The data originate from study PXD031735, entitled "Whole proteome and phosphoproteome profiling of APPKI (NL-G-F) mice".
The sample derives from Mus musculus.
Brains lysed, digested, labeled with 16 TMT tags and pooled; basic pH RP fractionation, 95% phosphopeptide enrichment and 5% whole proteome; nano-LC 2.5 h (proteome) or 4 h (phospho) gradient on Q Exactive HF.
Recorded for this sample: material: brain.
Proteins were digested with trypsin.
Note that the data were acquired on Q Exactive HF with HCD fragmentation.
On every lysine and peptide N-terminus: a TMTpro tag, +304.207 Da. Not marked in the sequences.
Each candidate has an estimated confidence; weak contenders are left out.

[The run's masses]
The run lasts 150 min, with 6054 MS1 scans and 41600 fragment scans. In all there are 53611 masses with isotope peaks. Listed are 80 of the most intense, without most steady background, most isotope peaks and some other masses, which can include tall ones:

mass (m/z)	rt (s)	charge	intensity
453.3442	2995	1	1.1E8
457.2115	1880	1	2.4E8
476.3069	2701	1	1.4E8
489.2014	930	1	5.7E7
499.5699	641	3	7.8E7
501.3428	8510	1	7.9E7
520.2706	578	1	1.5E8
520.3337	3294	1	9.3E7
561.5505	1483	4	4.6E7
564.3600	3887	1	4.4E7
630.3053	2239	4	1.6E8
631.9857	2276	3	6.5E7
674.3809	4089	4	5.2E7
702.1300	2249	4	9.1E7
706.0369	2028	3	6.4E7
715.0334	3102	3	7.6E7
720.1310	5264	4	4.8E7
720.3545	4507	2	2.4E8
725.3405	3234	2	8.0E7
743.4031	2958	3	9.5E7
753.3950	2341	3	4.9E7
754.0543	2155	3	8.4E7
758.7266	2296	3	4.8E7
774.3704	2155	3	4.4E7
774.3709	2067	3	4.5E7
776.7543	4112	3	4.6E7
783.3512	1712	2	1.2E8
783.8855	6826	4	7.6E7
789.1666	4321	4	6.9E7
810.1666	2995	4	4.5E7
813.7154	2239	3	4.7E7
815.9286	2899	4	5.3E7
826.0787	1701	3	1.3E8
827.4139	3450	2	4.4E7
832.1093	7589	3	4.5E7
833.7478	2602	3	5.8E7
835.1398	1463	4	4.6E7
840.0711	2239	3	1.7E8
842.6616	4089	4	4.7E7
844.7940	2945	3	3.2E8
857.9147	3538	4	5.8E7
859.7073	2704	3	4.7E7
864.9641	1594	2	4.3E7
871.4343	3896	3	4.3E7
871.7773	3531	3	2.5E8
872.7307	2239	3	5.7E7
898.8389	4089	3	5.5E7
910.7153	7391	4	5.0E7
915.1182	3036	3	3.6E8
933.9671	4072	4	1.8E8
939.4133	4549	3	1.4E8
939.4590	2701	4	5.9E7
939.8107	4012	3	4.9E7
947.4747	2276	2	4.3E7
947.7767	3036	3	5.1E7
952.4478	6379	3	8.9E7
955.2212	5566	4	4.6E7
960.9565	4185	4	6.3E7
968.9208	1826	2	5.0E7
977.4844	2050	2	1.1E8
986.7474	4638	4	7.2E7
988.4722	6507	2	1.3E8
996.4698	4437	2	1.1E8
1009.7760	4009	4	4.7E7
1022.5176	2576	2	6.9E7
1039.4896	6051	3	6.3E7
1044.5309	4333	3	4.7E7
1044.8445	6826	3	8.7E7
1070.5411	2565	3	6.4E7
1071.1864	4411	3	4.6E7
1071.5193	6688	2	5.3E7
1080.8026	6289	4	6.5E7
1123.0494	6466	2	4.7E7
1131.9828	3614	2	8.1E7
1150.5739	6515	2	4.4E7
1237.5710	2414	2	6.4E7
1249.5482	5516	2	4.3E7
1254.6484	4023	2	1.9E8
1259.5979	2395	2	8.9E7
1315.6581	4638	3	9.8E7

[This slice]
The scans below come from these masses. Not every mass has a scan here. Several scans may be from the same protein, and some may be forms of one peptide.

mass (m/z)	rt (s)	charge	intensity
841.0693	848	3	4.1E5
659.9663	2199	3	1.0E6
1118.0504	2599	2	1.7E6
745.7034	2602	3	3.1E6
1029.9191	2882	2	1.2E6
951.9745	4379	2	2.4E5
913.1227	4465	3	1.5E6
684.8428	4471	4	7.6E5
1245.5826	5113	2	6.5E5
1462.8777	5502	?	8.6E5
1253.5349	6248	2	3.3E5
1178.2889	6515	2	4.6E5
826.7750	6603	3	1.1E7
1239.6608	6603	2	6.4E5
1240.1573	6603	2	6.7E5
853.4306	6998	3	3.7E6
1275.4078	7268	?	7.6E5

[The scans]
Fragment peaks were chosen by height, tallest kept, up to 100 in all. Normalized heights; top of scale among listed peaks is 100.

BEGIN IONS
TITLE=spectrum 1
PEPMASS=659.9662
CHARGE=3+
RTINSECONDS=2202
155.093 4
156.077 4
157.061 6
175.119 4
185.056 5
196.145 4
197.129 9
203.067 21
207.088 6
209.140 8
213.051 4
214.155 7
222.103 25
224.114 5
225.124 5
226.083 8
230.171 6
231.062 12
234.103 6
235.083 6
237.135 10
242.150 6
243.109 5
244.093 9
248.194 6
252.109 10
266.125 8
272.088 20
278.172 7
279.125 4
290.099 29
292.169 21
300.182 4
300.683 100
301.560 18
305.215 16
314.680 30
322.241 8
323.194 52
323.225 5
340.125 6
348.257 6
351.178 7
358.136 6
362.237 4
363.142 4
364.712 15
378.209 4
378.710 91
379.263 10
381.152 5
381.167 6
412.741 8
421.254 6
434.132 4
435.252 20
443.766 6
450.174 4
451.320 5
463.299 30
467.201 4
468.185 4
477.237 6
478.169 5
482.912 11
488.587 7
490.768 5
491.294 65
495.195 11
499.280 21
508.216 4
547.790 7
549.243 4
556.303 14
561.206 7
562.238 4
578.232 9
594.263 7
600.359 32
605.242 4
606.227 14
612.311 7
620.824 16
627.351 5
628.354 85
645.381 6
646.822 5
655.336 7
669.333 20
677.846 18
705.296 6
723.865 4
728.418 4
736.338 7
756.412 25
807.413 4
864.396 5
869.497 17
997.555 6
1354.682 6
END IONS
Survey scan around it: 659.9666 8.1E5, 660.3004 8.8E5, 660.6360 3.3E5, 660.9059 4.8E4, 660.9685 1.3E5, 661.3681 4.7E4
Proposed peptide: WHQLQNENHVSS(+79.97)D
Confidence: 0.75
Alternative assignments: WHQLQNENHVS(+79.97)SD, 0.20
Same sequence; the site is what is uncertain.
Protein: Rabphilin-3A (Rph3a, P47708)
Ions assigned for the leading candidate:
m/z 491.294: b1
m/z 628.354: b2
m/z 314.680: b2^2
m/z 756.412: b3
m/z 378.710: b3^2
m/z 869.497: b4
m/z 435.252: b4^2
m/z 997.555: b5
m/z 499.280: b5^2
m/z 556.303: b6^2
m/z 620.824: b7^2
m/z 1354.682: b8
m/z 677.846: b8^2
m/z 203.067: y2-H3PO4
m/z 290.099: y3-H3PO4
m/z 490.768: b5-NH3^2
m/z 547.790: b6-NH3^2
m/z 612.311: b7-NH3^2
m/z 669.333: b8-NH3^2
m/z 463.299: a1
m/z 600.359: a2
m/z 728.418: a3
m/z 209.140: internal HV-CO
m/z 214.155: internal QL-CO
m/z 224.114: internal NH-CO
m/z 226.083: internal NE-H2O
m/z 237.135: internal HV
m/z 242.150: internal QL
m/z 243.109: internal QN
m/z 244.093: internal NE
m/z 252.109: internal NH
m/z 266.125: internal HQ
m/z 340.125: internal NEN-H2O
m/z 351.178: internal NHV
m/z 358.136: internal NEN
m/z 363.142: internal ENH-H2O
m/z 381.152: internal ENH
m/z 495.195: internal NENH
m/z 305.215: whole tag

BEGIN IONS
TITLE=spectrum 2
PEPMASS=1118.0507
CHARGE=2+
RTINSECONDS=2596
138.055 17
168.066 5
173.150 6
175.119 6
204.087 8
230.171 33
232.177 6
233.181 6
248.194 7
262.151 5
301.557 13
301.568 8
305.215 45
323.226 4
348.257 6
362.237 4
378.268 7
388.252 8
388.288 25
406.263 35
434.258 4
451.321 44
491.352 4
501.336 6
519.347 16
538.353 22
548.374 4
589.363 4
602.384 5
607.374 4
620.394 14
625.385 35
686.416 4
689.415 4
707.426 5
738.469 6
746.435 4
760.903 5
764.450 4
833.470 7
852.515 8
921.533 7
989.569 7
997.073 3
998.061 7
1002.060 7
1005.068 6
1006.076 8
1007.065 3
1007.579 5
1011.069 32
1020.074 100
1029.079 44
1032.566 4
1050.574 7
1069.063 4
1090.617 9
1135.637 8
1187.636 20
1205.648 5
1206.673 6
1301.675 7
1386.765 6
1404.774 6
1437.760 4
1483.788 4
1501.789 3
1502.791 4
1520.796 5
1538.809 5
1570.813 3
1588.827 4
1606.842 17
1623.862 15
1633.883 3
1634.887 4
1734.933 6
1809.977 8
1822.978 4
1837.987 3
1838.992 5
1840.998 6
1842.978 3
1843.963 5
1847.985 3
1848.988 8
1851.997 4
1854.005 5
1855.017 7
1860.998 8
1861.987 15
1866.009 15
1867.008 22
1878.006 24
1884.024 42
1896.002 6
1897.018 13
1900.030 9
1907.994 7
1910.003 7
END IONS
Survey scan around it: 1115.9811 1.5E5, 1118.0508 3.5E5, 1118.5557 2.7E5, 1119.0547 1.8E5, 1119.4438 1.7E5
Proposed peptide: TLTSGS(+79.97)RES(+79.97)NISSK
Confidence: 0.98
Alternative assignments: none close
Protein: BTB/POZ domain-containing protein KCTD16 (Kctd16, Q5DTY9)
Ions assigned:
m/z 451.321: y1
m/z 538.353: y2
m/z 625.385: y3
m/z 738.469: y4
m/z 852.515: y5
m/z 406.263: b1
m/z 519.347: b2
m/z 620.394: b3
m/z 707.426: b4
m/z 764.450: b5
m/z 607.374: y3-H2O
m/z 921.533: y6-H3PO4
m/z 1050.574: y7-H3PO4
m/z 1206.673: y8-H3PO4
m/z 501.336: b2-H2O
m/z 602.384: b3-H2O
m/z 689.415: b4-H2O
m/z 746.435: b5-H2O
m/z 833.470: b6-H3PO4
m/z 989.569: b7-H3PO4
m/z 378.268: a1
m/z 491.352: a2
m/z 1069.063: precursor-H3PO4^2
m/z 305.215: whole tag

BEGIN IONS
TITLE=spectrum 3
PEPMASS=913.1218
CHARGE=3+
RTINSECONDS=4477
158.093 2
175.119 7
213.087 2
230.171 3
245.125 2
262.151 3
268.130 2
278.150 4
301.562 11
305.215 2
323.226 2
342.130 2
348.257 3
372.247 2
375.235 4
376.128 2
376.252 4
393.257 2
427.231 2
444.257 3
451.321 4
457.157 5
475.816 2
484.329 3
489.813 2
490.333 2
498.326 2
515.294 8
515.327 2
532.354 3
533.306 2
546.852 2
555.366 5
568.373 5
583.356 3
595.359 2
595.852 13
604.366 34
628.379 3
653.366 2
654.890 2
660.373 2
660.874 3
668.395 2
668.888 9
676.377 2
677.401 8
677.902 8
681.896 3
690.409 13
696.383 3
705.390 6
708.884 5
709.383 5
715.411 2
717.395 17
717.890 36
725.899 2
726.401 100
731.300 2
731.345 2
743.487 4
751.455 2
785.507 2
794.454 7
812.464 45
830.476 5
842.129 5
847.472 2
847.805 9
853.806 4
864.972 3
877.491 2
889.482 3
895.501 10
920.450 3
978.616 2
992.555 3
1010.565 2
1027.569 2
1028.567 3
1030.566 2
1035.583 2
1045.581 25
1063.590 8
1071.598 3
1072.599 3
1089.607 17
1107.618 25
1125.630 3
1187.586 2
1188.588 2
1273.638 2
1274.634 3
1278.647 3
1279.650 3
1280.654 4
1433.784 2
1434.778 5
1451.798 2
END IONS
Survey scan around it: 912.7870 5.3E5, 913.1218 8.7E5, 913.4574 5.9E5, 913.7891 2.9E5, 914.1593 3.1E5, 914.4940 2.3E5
Proposed peptide: ARPRPLPDEDPPT(+79.97)PSIAS(+79.97)LSR selected as M+1
Confidence: 0.85
Alternative assignments: ARPRPLPDEDPPT(+79.97)PS(+79.97)IASLSR selected as M+1, 0.15
Same sequence; the site is what is uncertain.
Protein: Gastrin/cholecystokinin type B receptor (Cckbr, P56481)
Ions assigned for the leading candidate:
m/z 175.119: y1
m/z 262.151: y2
m/z 375.235: y3
m/z 376.252: b1
m/z 532.354: b2
m/z 785.507: b4
m/z 393.257: b4^2
m/z 498.326: b6^2
m/z 546.852: b7^2
m/z 604.366: b8^2
m/z 668.888: b9^2
m/z 1451.798: b10
m/z 726.401: b10^2
m/z 158.093: y1-NH3
m/z 245.125: y2-NH3
m/z 444.257: y4-H3PO4
m/z 515.294: y5-H3PO4
m/z 628.379: y6-H3PO4
m/z 715.411: y7-H3PO4
m/z 812.464: y8-H3PO4
m/z 1187.586: y11-H3PO4
m/z 515.327: b2-NH3
m/z 978.616: b6-NH3
m/z 489.813: b6-NH3^2
m/z 595.359: b8-H2O^2
m/z 595.852: b8-NH3^2
m/z 660.373: b9-NH3^2
m/z 1433.784: b10-H2O
m/z 1434.778: b10-NH3
m/z 717.395: b10-H2O^2
m/z 717.890: b10-NH3^2
m/z 864.972: b13-H3PO4^2
m/z 348.257: a1
m/z 213.087: internal PD
m/z 342.130: internal PDE
m/z 376.128: internal PPT(+79.97)
m/z 457.157: internal PDED
m/z 676.377: internal PRPLPD
m/z 305.215: whole tag
m/z 660.874: b9-NH3^2 M+1
m/z 1188.588: y11-H3PO4 M+1

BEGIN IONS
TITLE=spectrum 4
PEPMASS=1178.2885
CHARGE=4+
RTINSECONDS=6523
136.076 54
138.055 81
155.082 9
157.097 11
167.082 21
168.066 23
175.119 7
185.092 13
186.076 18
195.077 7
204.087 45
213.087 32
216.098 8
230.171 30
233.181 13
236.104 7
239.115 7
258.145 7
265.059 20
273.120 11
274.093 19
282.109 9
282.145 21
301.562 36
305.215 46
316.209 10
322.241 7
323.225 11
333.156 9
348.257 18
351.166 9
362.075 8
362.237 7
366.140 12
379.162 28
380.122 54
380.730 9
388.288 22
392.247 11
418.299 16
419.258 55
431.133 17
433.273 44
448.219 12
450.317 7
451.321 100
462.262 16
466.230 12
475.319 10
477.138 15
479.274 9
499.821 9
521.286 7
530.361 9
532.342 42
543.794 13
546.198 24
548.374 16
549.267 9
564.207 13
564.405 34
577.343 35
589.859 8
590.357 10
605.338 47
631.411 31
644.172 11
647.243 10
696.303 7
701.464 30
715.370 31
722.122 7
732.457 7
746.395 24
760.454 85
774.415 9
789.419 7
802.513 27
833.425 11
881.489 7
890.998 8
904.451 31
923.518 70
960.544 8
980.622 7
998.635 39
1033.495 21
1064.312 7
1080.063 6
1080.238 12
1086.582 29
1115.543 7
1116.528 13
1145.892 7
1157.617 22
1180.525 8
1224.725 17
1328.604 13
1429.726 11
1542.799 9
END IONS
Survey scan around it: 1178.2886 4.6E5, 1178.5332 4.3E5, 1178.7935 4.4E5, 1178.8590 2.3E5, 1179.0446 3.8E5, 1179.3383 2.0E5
Proposed peptide: NWPSDEM(+15.99)PDFPKSDDS(+79.97)KS(+79.97)S(+79.97)S(+79.97)PEPVTHLK
Confidence: 0.25
Alternative assignments: NWPSDEM(+15.99)PDFPKS(+79.97)DDS(+79.97)KSS(+79.97)S(+79.97)PEPVTHLK, 0.20; NWPSDEM(+15.99)PDFPKS(+79.97)DDSKS(+79.97)S(+79.97)S(+79.97)PEPVTHLK, 0.20; NWPSDEM(+15.99)PDFPKS(+79.97)DDS(+79.97)KS(+79.97)SS(+79.97)PEPVTHLK, 0.10
Same sequence; the site is what is uncertain.
Protein: Rho GTPase-activating protein 1 (Arhgap1, Q5FWK3), if the peptide is right
Ions assigned for the leading candidate:
m/z 451.321: y1
m/z 564.405: y2
m/z 701.464: y3
m/z 802.513: y4
m/z 998.635: y6
m/z 499.821: y6^2
m/z 1224.725: y8
m/z 419.258: b1
m/z 605.338: b2
m/z 789.419: b4
m/z 904.451: b5
m/z 1033.495: b6
m/z 1180.525: b7
m/z 980.622: y6-H2O
m/z 1116.528: b7-CH4SO
m/z 1328.604: b9-CH4SO
m/z 577.343: a2
m/z 305.215: whole tag

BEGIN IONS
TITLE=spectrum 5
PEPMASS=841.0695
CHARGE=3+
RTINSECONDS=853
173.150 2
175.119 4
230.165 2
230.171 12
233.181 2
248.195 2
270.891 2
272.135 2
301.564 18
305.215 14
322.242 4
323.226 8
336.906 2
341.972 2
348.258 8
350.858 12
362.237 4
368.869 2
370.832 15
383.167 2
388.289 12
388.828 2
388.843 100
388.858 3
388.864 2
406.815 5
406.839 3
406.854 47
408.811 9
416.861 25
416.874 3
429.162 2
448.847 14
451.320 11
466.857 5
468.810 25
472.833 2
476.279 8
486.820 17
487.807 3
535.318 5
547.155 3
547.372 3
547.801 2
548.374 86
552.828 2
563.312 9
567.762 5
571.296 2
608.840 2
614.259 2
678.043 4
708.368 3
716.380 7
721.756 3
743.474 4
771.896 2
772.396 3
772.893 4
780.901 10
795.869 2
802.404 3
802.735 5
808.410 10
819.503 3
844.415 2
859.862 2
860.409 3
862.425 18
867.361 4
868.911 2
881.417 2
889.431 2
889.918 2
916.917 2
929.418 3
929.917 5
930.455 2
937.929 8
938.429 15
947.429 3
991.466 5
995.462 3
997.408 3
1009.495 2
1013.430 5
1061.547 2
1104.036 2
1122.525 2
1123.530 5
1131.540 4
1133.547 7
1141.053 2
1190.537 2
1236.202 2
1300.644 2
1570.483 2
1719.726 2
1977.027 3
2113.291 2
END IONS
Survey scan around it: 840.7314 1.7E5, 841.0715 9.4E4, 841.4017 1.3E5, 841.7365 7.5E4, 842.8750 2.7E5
Proposed peptide: GNSPSDES(+79.97)EERERDPK selected as M+1
Confidence: 0.99
Alternative assignments: none close
Protein: Astrotactin-1 (Astn1, Q61137)
Ions assigned:
m/z 451.320: y1
m/z 548.374: y2
m/z 819.503: y4
m/z 552.828: y6^2
m/z 362.237: b1
m/z 476.279: b2
m/z 563.312: b3
m/z 862.425: b6
m/z 991.466: b7
m/z 608.840: y7-NH3^2
m/z 716.380: y9-H3PO4^2
m/z 780.901: y10-H3PO4^2
m/z 930.455: y13-H3PO4^2
m/z 844.415: b6-H2O
m/z 937.929: b14-H3PO4^2
m/z 535.318: a3
m/z 429.162: internal PSDE
m/z 571.296: internal ERER
m/z 305.215: whole tag
m/z 938.429: b14-H3PO4^2 M+1

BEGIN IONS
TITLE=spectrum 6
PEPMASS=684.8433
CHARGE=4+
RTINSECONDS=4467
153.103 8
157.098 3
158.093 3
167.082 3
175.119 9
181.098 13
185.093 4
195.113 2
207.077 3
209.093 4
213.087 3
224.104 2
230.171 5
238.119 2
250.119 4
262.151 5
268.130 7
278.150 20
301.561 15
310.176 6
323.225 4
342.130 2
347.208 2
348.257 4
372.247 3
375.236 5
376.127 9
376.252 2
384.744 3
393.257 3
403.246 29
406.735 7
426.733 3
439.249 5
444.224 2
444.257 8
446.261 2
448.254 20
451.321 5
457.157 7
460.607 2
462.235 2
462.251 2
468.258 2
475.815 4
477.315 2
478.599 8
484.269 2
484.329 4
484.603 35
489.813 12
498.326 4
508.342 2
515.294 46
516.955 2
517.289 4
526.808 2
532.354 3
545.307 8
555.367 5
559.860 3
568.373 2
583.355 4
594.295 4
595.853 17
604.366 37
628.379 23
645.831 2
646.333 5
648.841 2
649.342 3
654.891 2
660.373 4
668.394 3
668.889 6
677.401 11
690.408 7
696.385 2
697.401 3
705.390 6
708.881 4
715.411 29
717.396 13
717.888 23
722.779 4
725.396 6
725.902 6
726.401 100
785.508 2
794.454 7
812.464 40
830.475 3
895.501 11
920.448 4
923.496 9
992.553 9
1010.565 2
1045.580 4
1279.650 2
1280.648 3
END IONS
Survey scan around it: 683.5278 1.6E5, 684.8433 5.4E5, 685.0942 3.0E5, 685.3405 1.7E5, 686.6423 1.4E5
Proposed peptide: ARPRPLPDEDPPT(+79.97)PSIAS(+79.97)LSR
Confidence: 0.98
Alternative assignments: none close
Protein: Gastrin/cholecystokinin type B receptor (Cckbr, P56481)
Ions assigned:
m/z 175.119: y1
m/z 262.151: y2
m/z 375.236: y3
m/z 376.252: b1
m/z 532.354: b2
m/z 785.508: b4
m/z 393.257: b4^2
m/z 498.326: b6^2
m/z 604.366: b8^2
m/z 403.246: b8^3
m/z 668.889: b9^2
m/z 446.261: b9^3
m/z 726.401: b10^2
m/z 484.603: b10^3
m/z 516.955: b11^3
m/z 158.093: y1-NH3
m/z 444.257: y4-H3PO4
m/z 515.294: y5-H3PO4
m/z 628.379: y6-H3PO4
m/z 715.411: y7-H3PO4
m/z 812.464: y8-H3PO4
m/z 406.735: y8-H3PO4^2
m/z 594.295: y11-H3PO4^2
m/z 384.744: b4-NH3^2
m/z 489.813: b6-NH3^2
m/z 595.853: b8-NH3^2
m/z 660.373: b9-NH3^2
m/z 717.396: b10-H2O^2
m/z 717.888: b10-NH3^2
m/z 348.257: a1
m/z 157.098: internal PS-CO
m/z 167.082: internal PS-H2O
m/z 185.093: internal PS
m/z 195.113: internal PP
m/z 213.087: internal PD
m/z 342.130: internal PDE
m/z 376.127: internal PPT(+79.97)
m/z 457.157: internal PDED
m/z 517.289: b11^3 M+1

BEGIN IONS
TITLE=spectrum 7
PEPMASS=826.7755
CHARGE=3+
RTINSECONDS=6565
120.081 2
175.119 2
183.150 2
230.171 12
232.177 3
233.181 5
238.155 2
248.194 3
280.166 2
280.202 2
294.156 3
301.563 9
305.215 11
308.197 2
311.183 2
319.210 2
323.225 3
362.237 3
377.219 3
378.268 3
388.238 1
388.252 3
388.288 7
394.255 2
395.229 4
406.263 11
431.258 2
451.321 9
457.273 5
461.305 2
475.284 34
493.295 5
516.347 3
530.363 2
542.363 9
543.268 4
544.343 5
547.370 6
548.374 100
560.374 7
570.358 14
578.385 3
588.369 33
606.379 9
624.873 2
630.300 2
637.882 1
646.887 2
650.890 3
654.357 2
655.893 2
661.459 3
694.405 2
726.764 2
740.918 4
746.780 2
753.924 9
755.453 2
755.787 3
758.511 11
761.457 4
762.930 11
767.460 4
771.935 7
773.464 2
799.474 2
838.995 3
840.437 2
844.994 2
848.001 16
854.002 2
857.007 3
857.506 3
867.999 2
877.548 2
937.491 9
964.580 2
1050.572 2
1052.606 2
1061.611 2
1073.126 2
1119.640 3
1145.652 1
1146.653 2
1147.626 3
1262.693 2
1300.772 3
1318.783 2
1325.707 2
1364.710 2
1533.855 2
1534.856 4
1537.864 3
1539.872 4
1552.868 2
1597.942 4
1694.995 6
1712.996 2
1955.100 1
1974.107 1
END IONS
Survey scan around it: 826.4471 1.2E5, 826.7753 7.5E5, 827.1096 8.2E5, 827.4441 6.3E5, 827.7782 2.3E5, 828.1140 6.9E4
Proposed peptide: TS(+79.97)LPPISPGRYS(+79.97)PIPK
Confidence: 0.90
Alternative assignments: none close
Protein: Disks large homolog 2 (Dlg2, Q91XM9)
Ions assigned:
m/z 451.321: y1
m/z 548.374: y2
m/z 661.459: y3
m/z 758.511: y4
m/z 406.263: b1
m/z 530.363: y2-H2O
m/z 1300.772: y9-H3PO4
m/z 650.890: y9-H3PO4^2
m/z 694.405: y10-H3PO4^2
m/z 1597.942: y12-H3PO4
m/z 799.474: y12-H3PO4^2
m/z 1694.995: y13-H3PO4
m/z 848.001: y13-H3PO4^2
m/z 475.284: b2-H3PO4
m/z 588.369: b3-H3PO4
m/z 646.887: b10-H3PO4^2
m/z 378.268: a1
m/z 308.197: internal LPP
m/z 311.183: internal PGR
m/z 395.229: internal PPIS
m/z 305.215: whole tag

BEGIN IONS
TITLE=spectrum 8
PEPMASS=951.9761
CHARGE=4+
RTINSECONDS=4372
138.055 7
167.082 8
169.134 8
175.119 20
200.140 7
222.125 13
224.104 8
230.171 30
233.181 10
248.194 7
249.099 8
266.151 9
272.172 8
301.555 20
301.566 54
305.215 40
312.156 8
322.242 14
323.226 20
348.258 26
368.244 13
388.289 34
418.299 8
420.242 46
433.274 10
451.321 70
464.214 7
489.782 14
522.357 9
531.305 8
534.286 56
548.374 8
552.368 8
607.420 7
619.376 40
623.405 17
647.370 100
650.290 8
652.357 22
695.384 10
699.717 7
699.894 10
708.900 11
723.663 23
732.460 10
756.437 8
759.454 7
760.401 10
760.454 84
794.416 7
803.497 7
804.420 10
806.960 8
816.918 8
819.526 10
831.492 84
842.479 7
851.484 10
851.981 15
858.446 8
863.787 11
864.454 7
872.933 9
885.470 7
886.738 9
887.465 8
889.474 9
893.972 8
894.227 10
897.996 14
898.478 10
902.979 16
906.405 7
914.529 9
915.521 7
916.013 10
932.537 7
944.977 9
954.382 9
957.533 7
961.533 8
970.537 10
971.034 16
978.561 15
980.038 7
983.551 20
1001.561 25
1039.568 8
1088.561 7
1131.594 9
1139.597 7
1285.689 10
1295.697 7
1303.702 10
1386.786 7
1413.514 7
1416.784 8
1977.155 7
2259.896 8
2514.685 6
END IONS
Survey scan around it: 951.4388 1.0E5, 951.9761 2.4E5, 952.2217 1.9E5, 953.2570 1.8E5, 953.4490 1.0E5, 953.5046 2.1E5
Proposed peptide: DNIIATS(+79.97)PVDSNHQQATLLSHTSSS(+79.97)QRK selected as M+1
Confidence: 0.30
Alternative assignments: DNIIATS(+79.97)PVDSNHQQATLLSHTS(+79.97)SSQRK selected as M+1, 0.30; DNIIATS(+79.97)PVDSNHQQATLLSHTSS(+79.97)SQRK selected as M+1, 0.20
Same sequence; the site is what is uncertain.
Protein: Astrotactin-1 (Astn1, Q61137)
Ions assigned for the leading candidate:
m/z 451.321: y1
m/z 607.420: y2
m/z 368.244: y3^2
m/z 420.242: b1
m/z 534.286: b2
m/z 647.370: b3
m/z 760.454: b4
m/z 831.492: b5
m/z 932.537: b6
m/z 978.561: y6-H3PO4
m/z 489.782: y6-H3PO4^2
m/z 1303.702: y9-H3PO4
m/z 652.357: y9-H3PO4^2
m/z 1416.784: y10-H3PO4
m/z 708.900: y10-H3PO4^2
m/z 851.484: y13-H3PO4^2
m/z 914.529: b6-H2O
m/z 915.521: b6-NH3
m/z 1001.561: b7-H3PO4
m/z 619.376: a3
m/z 732.460: a4
m/z 803.497: a5
m/z 312.156: internal PVD
m/z 650.290: internal PVDSNH
m/z 305.215: whole tag
m/z 851.981: y13-H3PO4^2 M+1

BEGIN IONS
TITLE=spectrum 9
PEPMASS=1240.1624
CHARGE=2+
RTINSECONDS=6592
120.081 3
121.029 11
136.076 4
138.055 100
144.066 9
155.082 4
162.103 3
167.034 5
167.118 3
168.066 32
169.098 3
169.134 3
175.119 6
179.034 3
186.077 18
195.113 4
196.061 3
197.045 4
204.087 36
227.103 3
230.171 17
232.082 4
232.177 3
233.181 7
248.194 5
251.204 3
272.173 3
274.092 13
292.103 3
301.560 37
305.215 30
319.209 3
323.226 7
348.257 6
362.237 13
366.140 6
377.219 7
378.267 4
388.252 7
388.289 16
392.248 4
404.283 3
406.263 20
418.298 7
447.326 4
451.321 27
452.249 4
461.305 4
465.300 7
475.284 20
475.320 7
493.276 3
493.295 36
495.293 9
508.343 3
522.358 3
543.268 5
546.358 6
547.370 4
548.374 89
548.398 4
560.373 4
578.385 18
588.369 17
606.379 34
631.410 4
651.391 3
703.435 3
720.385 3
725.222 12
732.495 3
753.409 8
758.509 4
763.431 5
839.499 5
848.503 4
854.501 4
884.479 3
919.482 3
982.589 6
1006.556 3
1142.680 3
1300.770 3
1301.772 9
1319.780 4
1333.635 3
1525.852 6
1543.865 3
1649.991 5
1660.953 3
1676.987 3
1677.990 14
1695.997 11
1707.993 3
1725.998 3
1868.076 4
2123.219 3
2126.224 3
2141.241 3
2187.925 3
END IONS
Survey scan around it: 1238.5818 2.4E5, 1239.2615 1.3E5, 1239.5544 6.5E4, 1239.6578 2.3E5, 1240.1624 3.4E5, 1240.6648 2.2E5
Proposed peptide: TSLPPIS(+79.97)PGRYS(+79.97)PIPK selected as M+1
Confidence: 0.80
Alternative assignments: none close
Protein: Disks large homolog 2 (Dlg2, Q91XM9), if the peptide is right
Ions assigned:
m/z 451.321: y1
m/z 548.374: y2
m/z 758.509: y4
m/z 406.263: b1
m/z 493.295: b2
m/z 606.379: b3
m/z 703.435: b4
m/z 1300.770: y9-H3PO4
m/z 475.284: b2-H2O
m/z 588.369: b3-H2O
m/z 982.589: b7-H3PO4
m/z 378.267: a1
m/z 465.300: a2
m/z 578.385: a3
m/z 136.076: Y immonium
m/z 305.215: whole tag
m/z 1301.772: y9-H3PO4 M+1

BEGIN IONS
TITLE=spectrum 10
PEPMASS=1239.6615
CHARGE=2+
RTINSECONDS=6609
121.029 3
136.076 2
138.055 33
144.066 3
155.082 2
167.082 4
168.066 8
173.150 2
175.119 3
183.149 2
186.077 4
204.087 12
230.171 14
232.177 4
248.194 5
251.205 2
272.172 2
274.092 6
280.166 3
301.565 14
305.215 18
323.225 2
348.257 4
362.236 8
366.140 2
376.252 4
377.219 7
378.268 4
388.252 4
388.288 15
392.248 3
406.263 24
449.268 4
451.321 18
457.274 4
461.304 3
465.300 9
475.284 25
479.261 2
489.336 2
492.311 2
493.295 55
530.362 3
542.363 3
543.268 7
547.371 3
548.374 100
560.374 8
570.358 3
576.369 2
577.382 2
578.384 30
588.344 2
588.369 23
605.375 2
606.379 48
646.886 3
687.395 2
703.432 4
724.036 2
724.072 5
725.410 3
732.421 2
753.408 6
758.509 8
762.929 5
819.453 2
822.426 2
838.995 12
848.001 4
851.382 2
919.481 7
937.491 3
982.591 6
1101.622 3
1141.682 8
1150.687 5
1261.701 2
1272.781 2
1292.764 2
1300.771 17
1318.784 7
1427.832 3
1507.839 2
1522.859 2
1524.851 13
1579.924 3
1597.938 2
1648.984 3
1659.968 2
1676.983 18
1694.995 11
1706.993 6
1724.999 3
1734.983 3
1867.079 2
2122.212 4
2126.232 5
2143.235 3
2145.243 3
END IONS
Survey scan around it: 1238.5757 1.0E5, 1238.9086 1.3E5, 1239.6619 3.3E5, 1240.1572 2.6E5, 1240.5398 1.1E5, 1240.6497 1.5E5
Same neutral mass as scan 7, at another charge. A modification may sit on another residue here, which would move the fragments between the two sites. Shared peaks include scan 7's b1, y1, y2 and y4.
Proposed peptide: TSLPPIS(+79.97)PGRYS(+79.97)PIPK
Confidence: 0.90
Alternative assignments: TS(+79.97)LPPISPGRYS(+79.97)PIPK, 0.10
Same sequence; the site is what is uncertain.
Protein: Disks large homolog 2 (Dlg2, Q91XM9)
Ions assigned for the leading candidate:
m/z 451.321: y1
m/z 548.374: y2
m/z 758.509: y4
m/z 406.263: b1
m/z 493.295: b2
m/z 606.379: b3
m/z 703.432: b4
m/z 530.362: y2-H2O
m/z 1300.771: y9-H3PO4
m/z 475.284: b2-H2O
m/z 588.369: b3-H2O
m/z 982.591: b7-H3PO4
m/z 1292.764: b10-H3PO4
m/z 646.886: b10-H3PO4^2
m/z 378.268: a1
m/z 465.300: a2
m/z 578.384: a3
m/z 155.082: internal PG
m/z 136.076: Y immonium
m/z 305.215: whole tag

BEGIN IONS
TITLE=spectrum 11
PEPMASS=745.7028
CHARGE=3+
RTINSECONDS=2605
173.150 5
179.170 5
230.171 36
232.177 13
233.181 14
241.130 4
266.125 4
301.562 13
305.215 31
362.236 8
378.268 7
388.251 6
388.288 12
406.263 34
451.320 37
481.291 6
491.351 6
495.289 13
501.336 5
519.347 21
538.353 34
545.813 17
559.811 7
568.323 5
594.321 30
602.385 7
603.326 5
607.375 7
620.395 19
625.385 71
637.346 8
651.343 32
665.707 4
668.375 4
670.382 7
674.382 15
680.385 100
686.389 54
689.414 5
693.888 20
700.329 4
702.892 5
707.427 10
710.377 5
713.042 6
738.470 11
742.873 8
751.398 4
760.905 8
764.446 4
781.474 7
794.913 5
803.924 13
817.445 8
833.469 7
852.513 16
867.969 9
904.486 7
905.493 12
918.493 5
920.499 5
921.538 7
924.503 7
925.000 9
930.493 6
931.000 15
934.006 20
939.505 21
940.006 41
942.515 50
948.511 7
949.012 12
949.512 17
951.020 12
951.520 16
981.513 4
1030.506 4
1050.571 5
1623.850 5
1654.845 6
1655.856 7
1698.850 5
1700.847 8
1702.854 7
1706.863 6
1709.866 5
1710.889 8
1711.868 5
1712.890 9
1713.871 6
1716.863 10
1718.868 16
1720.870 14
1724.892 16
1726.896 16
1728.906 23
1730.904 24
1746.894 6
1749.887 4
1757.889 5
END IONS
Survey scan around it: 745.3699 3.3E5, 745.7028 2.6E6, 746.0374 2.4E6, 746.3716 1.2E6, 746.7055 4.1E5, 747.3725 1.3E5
The same neutral mass as scan 2, in a different charge state and at about the same time. Recurring here: scan 2's b3, b4, b5, y1, y2, y3, y4 and y5.
Proposed peptide: TLTSGS(+79.97)RES(+79.97)NISSK
Confidence: 0.98
Alternative assignments: none close
Protein: BTB/POZ domain-containing protein KCTD16 (Kctd16, Q5DTY9)
Ions assigned:
m/z 451.320: y1
m/z 538.353: y2
m/z 625.385: y3
m/z 738.470: y4
m/z 852.513: y5
m/z 406.263: b1
m/z 519.347: b2
m/z 620.395: b3
m/z 707.427: b4
m/z 764.446: b5
m/z 607.375: y3-H2O
m/z 921.538: y6-H3PO4
m/z 1050.571: y7-H3PO4
m/z 501.336: b2-H2O
m/z 602.385: b3-H2O
m/z 689.414: b4-H2O
m/z 833.469: b6-H3PO4
m/z 495.289: b7-H3PO4^2
m/z 559.811: b8-H3PO4^2
m/z 700.329: b10-H3PO4^2
m/z 378.268: a1
m/z 491.351: a2
m/z 713.042: precursor-H3PO4^3
m/z 305.215: whole tag

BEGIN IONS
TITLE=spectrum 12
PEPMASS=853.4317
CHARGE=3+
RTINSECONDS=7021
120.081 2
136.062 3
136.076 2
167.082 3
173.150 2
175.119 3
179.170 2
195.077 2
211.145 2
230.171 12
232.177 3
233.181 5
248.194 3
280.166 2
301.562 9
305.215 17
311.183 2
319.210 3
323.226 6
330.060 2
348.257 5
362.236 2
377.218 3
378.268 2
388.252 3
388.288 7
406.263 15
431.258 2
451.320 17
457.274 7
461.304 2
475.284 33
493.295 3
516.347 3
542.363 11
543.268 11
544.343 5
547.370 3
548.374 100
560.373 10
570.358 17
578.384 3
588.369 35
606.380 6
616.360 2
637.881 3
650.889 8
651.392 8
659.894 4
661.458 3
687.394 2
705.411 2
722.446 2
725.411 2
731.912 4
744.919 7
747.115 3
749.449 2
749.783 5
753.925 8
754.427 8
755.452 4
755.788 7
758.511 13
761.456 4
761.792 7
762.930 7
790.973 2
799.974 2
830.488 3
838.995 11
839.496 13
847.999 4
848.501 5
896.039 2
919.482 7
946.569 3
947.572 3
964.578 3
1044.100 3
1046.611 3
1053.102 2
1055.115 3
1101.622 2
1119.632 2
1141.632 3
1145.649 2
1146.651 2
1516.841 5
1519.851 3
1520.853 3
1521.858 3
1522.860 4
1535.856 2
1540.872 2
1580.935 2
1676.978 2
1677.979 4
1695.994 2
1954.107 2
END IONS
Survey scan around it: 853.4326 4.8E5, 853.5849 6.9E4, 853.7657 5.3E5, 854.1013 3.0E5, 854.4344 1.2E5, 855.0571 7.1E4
Proposed peptide: TSLPPIS(+79.97)PGRY(+79.97)S(+79.97)PIPK
Confidence: 0.40
Alternative assignments: TS(+79.97)LPPIS(+79.97)PGRYS(+79.97)PIPK, 0.35
Same sequence; the site is what is uncertain.
Protein: Disks large homolog 2 (Dlg2, Q91XM9), if the peptide is right
Ions assigned for the leading candidate:
m/z 451.320: y1
m/z 548.374: y2
m/z 661.458: y3
m/z 758.511: y4
m/z 406.263: b1
m/z 493.295: b2
m/z 606.380: b3
m/z 475.284: b2-H2O
m/z 588.369: b3-H2O
m/z 378.268: a1
m/z 578.384: a3
m/z 311.183: internal PGR
m/z 136.076: Y immonium
m/z 305.215: whole tag

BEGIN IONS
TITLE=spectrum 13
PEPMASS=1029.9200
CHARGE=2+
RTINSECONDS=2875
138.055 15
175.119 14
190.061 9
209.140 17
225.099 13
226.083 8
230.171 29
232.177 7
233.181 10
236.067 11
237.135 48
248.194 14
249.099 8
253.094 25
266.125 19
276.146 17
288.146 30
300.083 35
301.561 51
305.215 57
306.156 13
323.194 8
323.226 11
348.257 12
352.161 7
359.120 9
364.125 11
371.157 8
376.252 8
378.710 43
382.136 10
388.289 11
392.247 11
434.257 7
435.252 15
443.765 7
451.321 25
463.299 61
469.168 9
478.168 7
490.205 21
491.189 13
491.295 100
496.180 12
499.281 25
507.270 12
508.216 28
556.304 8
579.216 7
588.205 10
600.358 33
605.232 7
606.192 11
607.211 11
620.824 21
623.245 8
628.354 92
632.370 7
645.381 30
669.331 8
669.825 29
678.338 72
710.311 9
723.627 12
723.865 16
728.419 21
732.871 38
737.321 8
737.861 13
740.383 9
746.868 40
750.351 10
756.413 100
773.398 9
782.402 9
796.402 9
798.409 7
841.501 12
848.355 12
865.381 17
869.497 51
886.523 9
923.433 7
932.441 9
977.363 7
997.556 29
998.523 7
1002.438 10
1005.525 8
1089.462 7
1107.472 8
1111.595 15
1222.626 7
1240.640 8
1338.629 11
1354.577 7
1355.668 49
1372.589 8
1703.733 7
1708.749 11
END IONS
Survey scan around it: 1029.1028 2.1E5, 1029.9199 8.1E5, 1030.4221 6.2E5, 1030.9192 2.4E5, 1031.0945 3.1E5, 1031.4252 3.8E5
Proposed peptide: WHQLQNEN(+0.98)HVS(+79.97)S(+79.97)D
Confidence: 0.90
Alternative assignments: none close
Protein: Rabphilin-3A (Rph3a, P47708)
Ions assigned:
m/z 491.295: b1
m/z 628.354: b2
m/z 756.413: b3
m/z 869.497: b4
m/z 997.556: b5
m/z 1111.595: b6
m/z 556.304: b6^2
m/z 1240.640: b7
m/z 620.824: b7^2
m/z 1355.668: b8
m/z 678.338: b8^2
m/z 746.868: b9^2
m/z 796.402: b10^2
m/z 606.192: y5-H3PO4
m/z 1222.626: b7-H2O
m/z 669.331: b8-H2O^2
m/z 669.825: b8-NH3^2
m/z 737.861: b9-H2O^2
m/z 463.299: a1
m/z 600.358: a2
m/z 728.419: a3
m/z 841.501: a4
m/z 209.140: internal HV-CO
m/z 225.099: internal N(+0.98)H-CO
m/z 237.135: internal HV
m/z 253.094: internal N(+0.98)H
m/z 266.125: internal HQ
m/z 352.161: internal N(+0.98)HV
m/z 359.120: internal NEN(+0.98)
m/z 364.125: internal EN(+0.98)H-H2O
m/z 382.136: internal EN(+0.98)H
m/z 496.180: internal NEN(+0.98)H
m/z 507.270: internal HQLQ
m/z 305.215: whole tag

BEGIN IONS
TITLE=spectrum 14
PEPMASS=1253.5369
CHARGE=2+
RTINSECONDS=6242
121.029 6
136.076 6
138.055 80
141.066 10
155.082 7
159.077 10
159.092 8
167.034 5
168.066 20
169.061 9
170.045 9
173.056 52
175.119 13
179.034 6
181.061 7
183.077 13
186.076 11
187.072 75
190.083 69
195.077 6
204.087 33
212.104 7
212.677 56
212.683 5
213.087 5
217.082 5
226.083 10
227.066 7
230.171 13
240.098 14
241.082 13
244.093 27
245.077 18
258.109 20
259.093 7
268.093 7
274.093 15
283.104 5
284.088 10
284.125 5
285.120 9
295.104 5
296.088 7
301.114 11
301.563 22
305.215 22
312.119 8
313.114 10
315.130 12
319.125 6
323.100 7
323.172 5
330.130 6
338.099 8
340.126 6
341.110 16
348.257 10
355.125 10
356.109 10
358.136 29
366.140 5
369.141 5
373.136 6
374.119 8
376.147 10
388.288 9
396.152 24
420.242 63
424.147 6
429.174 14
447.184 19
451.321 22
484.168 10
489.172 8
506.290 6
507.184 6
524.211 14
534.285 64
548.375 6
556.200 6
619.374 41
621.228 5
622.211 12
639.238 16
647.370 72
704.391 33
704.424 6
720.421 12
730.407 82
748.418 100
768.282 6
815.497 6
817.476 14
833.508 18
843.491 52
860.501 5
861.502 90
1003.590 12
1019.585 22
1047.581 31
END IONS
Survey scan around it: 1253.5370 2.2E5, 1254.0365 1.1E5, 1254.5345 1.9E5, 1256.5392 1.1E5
Proposed peptide: DNLTLWTS(+79.97)DQQDEEAGEGN
Confidence: 0.55
Alternative assignments: DNLTLWT(+79.97)SDQQDEEAGEGN, 0.45
Same sequence; the site is what is uncertain.
Protein: 14-3-3 protein eta (Ywhah, P68510)
Ions assigned for the leading candidate:
m/z 190.083: y2
m/z 319.125: y3
m/z 376.147: y4
m/z 447.184: y5
m/z 420.242: b1
m/z 534.285: b2
m/z 647.370: b3
m/z 748.418: b4
m/z 861.502: b5
m/z 1047.581: b6
m/z 173.056: y2-NH3
m/z 301.114: y3-H2O
m/z 358.136: y4-H2O
m/z 429.174: y5-H2O
m/z 730.407: b4-H2O
m/z 843.491: b5-H2O
m/z 506.290: a2
m/z 619.374: a3
m/z 720.421: a4
m/z 833.508: a5
m/z 1019.585: a6
m/z 159.077: internal GE-CO
m/z 169.061: internal GE-H2O
m/z 187.072: internal GE
m/z 217.082: internal DE-CO
m/z 227.066: internal DE-H2O
m/z 240.098: internal EAG-H2O
m/z 241.082: internal EE-H2O
m/z 244.093: internal DQ
m/z 245.077: internal DE
m/z 258.109: internal EAG
m/z 259.093: internal EE
m/z 312.119: internal EEA-H2O
m/z 315.130: internal AGEG
m/z 330.130: internal EEA
m/z 355.125: internal QDE-H2O
m/z 356.109: internal DEE-H2O
m/z 373.136: internal QDE
m/z 374.119: internal DEE
m/z 159.092: W immonium
m/z 305.215: whole tag

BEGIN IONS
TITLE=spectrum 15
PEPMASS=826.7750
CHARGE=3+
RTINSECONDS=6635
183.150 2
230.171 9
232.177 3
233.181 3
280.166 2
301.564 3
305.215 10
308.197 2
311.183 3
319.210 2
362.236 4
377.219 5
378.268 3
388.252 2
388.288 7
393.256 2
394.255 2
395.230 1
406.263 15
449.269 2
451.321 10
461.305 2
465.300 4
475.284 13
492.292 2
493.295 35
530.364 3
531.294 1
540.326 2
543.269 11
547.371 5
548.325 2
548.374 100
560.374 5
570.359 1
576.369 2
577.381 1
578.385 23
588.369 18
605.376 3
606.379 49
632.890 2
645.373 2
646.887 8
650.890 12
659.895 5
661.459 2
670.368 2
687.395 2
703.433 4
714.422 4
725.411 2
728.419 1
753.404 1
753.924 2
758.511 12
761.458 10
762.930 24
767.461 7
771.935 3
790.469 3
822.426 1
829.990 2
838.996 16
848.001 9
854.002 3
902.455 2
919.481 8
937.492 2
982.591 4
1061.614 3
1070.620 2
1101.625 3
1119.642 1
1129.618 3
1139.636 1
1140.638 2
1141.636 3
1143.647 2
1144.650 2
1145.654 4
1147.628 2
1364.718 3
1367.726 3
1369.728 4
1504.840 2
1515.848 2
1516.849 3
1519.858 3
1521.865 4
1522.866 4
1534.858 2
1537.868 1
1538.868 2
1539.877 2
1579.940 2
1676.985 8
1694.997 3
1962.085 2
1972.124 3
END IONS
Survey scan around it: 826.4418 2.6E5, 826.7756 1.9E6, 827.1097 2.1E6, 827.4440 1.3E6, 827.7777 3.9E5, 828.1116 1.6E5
Same precursor as scan 7. A modification may sit on another residue here, which would move the fragments between the two sites. The peaks in common include scan 7's b1, y1, y2, y3 and y4.
Proposed peptide: TSLPPIS(+79.97)PGRYS(+79.97)PIPK
Confidence: 0.99
Alternative assignments: none close
Protein: Disks large homolog 2 (Dlg2, Q91XM9)
Ions assigned:
m/z 451.321: y1
m/z 548.374: y2
m/z 661.459: y3
m/z 758.511: y4
m/z 406.263: b1
m/z 493.295: b2
m/z 606.379: b3
m/z 703.433: b4
m/z 530.364: y2-H2O
m/z 650.890: y9-H3PO4^2
m/z 475.284: b2-H2O
m/z 588.369: b3-H2O
m/z 982.591: b7-H3PO4
m/z 646.887: b10-H3PO4^2
m/z 728.419: b11-H3PO4^2
m/z 378.268: a1
m/z 465.300: a2
m/z 578.385: a3
m/z 308.197: internal LPP
m/z 311.183: internal PGR
m/z 395.230: internal SLPP
m/z 305.215: whole tag

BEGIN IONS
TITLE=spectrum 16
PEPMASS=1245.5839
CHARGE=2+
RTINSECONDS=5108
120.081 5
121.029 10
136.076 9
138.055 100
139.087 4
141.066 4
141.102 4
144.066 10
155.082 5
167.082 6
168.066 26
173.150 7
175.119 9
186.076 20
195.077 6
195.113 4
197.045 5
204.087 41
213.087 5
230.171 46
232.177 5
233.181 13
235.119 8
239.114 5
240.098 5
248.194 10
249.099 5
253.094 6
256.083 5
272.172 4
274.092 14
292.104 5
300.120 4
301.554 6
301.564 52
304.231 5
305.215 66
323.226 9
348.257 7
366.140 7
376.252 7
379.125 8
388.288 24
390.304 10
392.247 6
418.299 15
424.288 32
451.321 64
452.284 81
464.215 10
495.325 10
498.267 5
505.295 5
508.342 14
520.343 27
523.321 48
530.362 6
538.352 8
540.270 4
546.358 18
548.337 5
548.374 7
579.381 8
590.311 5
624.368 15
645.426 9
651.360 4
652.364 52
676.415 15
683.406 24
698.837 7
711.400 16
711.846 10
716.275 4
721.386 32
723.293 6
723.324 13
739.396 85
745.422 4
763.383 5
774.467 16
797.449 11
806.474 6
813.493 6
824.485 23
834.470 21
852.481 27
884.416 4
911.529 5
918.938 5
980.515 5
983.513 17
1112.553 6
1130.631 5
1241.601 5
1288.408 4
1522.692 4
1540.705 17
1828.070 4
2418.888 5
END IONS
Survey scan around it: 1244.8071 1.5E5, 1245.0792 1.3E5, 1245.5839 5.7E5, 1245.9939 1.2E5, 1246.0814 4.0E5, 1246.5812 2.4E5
Proposed peptide: FAESLPSDEEGENYS(+79.97)K
Confidence: 0.95
Alternative assignments: none close
Protein: Proenkephalin-A (Penk, P22005)
Ions assigned:
m/z 451.321: y1
m/z 452.284: b1
m/z 523.321: b2
m/z 652.364: b3
m/z 739.396: b4
m/z 852.481: b5
m/z 520.343: y2-H3PO4
m/z 683.406: y3-H3PO4
m/z 797.449: y4-H3PO4
m/z 983.513: y6-H3PO4
m/z 1112.553: y7-H3PO4
m/z 1241.601: y8-H3PO4
m/z 1540.705: y11-H3PO4
m/z 721.386: b4-H2O
m/z 834.470: b5-H2O
m/z 424.288: a1
m/z 495.325: a2
m/z 624.368: a3
m/z 711.400: a4
m/z 824.485: a5
m/z 300.120: internal PSD
m/z 120.081: F immonium
m/z 136.076: Y immonium
m/z 305.215: whole tag

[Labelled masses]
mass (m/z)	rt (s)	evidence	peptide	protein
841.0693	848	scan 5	GNSPSDES(+79.97)EERERDPK selected as M+1	Astn1
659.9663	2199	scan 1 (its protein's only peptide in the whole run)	WHQLQNENHVSS(+79.97)D (site uncertain)	Rph3a (rests on one peptide)
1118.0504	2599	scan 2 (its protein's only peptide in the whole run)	TLTSGS(+79.97)RES(+79.97)NISSK	Kctd16 (rests on one peptide)
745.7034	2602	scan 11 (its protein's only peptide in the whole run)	TLTSGS(+79.97)RES(+79.97)NISSK	Kctd16 (rests on one peptide)
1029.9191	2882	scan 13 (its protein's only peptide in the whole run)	WHQLQNEN(+0.98)HVS(+79.97)S(+79.97)D	Rph3a (rests on one peptide)
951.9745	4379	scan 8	DNIIATS(+79.97)PVDSNHQQATLLSHTSSS(+79.97)QRK selected as M+1 (site uncertain)	Astn1
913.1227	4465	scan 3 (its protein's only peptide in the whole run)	ARPRPLPDEDPPT(+79.97)PSIAS(+79.97)LSR selected as M+1 (site uncertain)	Cckbr (rests on one peptide)
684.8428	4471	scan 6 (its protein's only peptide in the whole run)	ARPRPLPDEDPPT(+79.97)PSIAS(+79.97)LSR	Cckbr (rests on one peptide)
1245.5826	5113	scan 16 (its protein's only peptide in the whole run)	FAESLPSDEEGENYS(+79.97)K	Penk (rests on one peptide)
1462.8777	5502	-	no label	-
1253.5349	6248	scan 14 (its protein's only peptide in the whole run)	DNLTLWTS(+79.97)DQQDEEAGEGN (site uncertain)	Ywhah (rests on one peptide)
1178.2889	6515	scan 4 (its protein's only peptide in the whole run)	NWPSDEM(+15.99)PDFPKSDDS(+79.97)KS(+79.97)S(+79.97)S(+79.97)PEPVTHLK (only a guess)	Arhgap1, if the peptide is right (rests on one peptide)
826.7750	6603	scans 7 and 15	TSLPPIS(+79.97)PGRYS(+79.97)PIPK	Dlg2
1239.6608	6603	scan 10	TSLPPIS(+79.97)PGRYS(+79.97)PIPK (site uncertain)	Dlg2
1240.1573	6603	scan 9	TSLPPIS(+79.97)PGRYS(+79.97)PIPK selected as M+1 (uncertain)	Dlg2, if the peptide is right
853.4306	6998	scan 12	TSLPPIS(+79.97)PGRY(+79.97)S(+79.97)PIPK (only a guess)	Dlg2, if the peptide is right
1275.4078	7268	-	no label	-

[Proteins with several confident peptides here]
- Scans 5 and 8: 2 peptides of Astrotactin-1 (Astn1, Q61137). These scans cover residues 303-330 and 899-914 of its 1302 residues.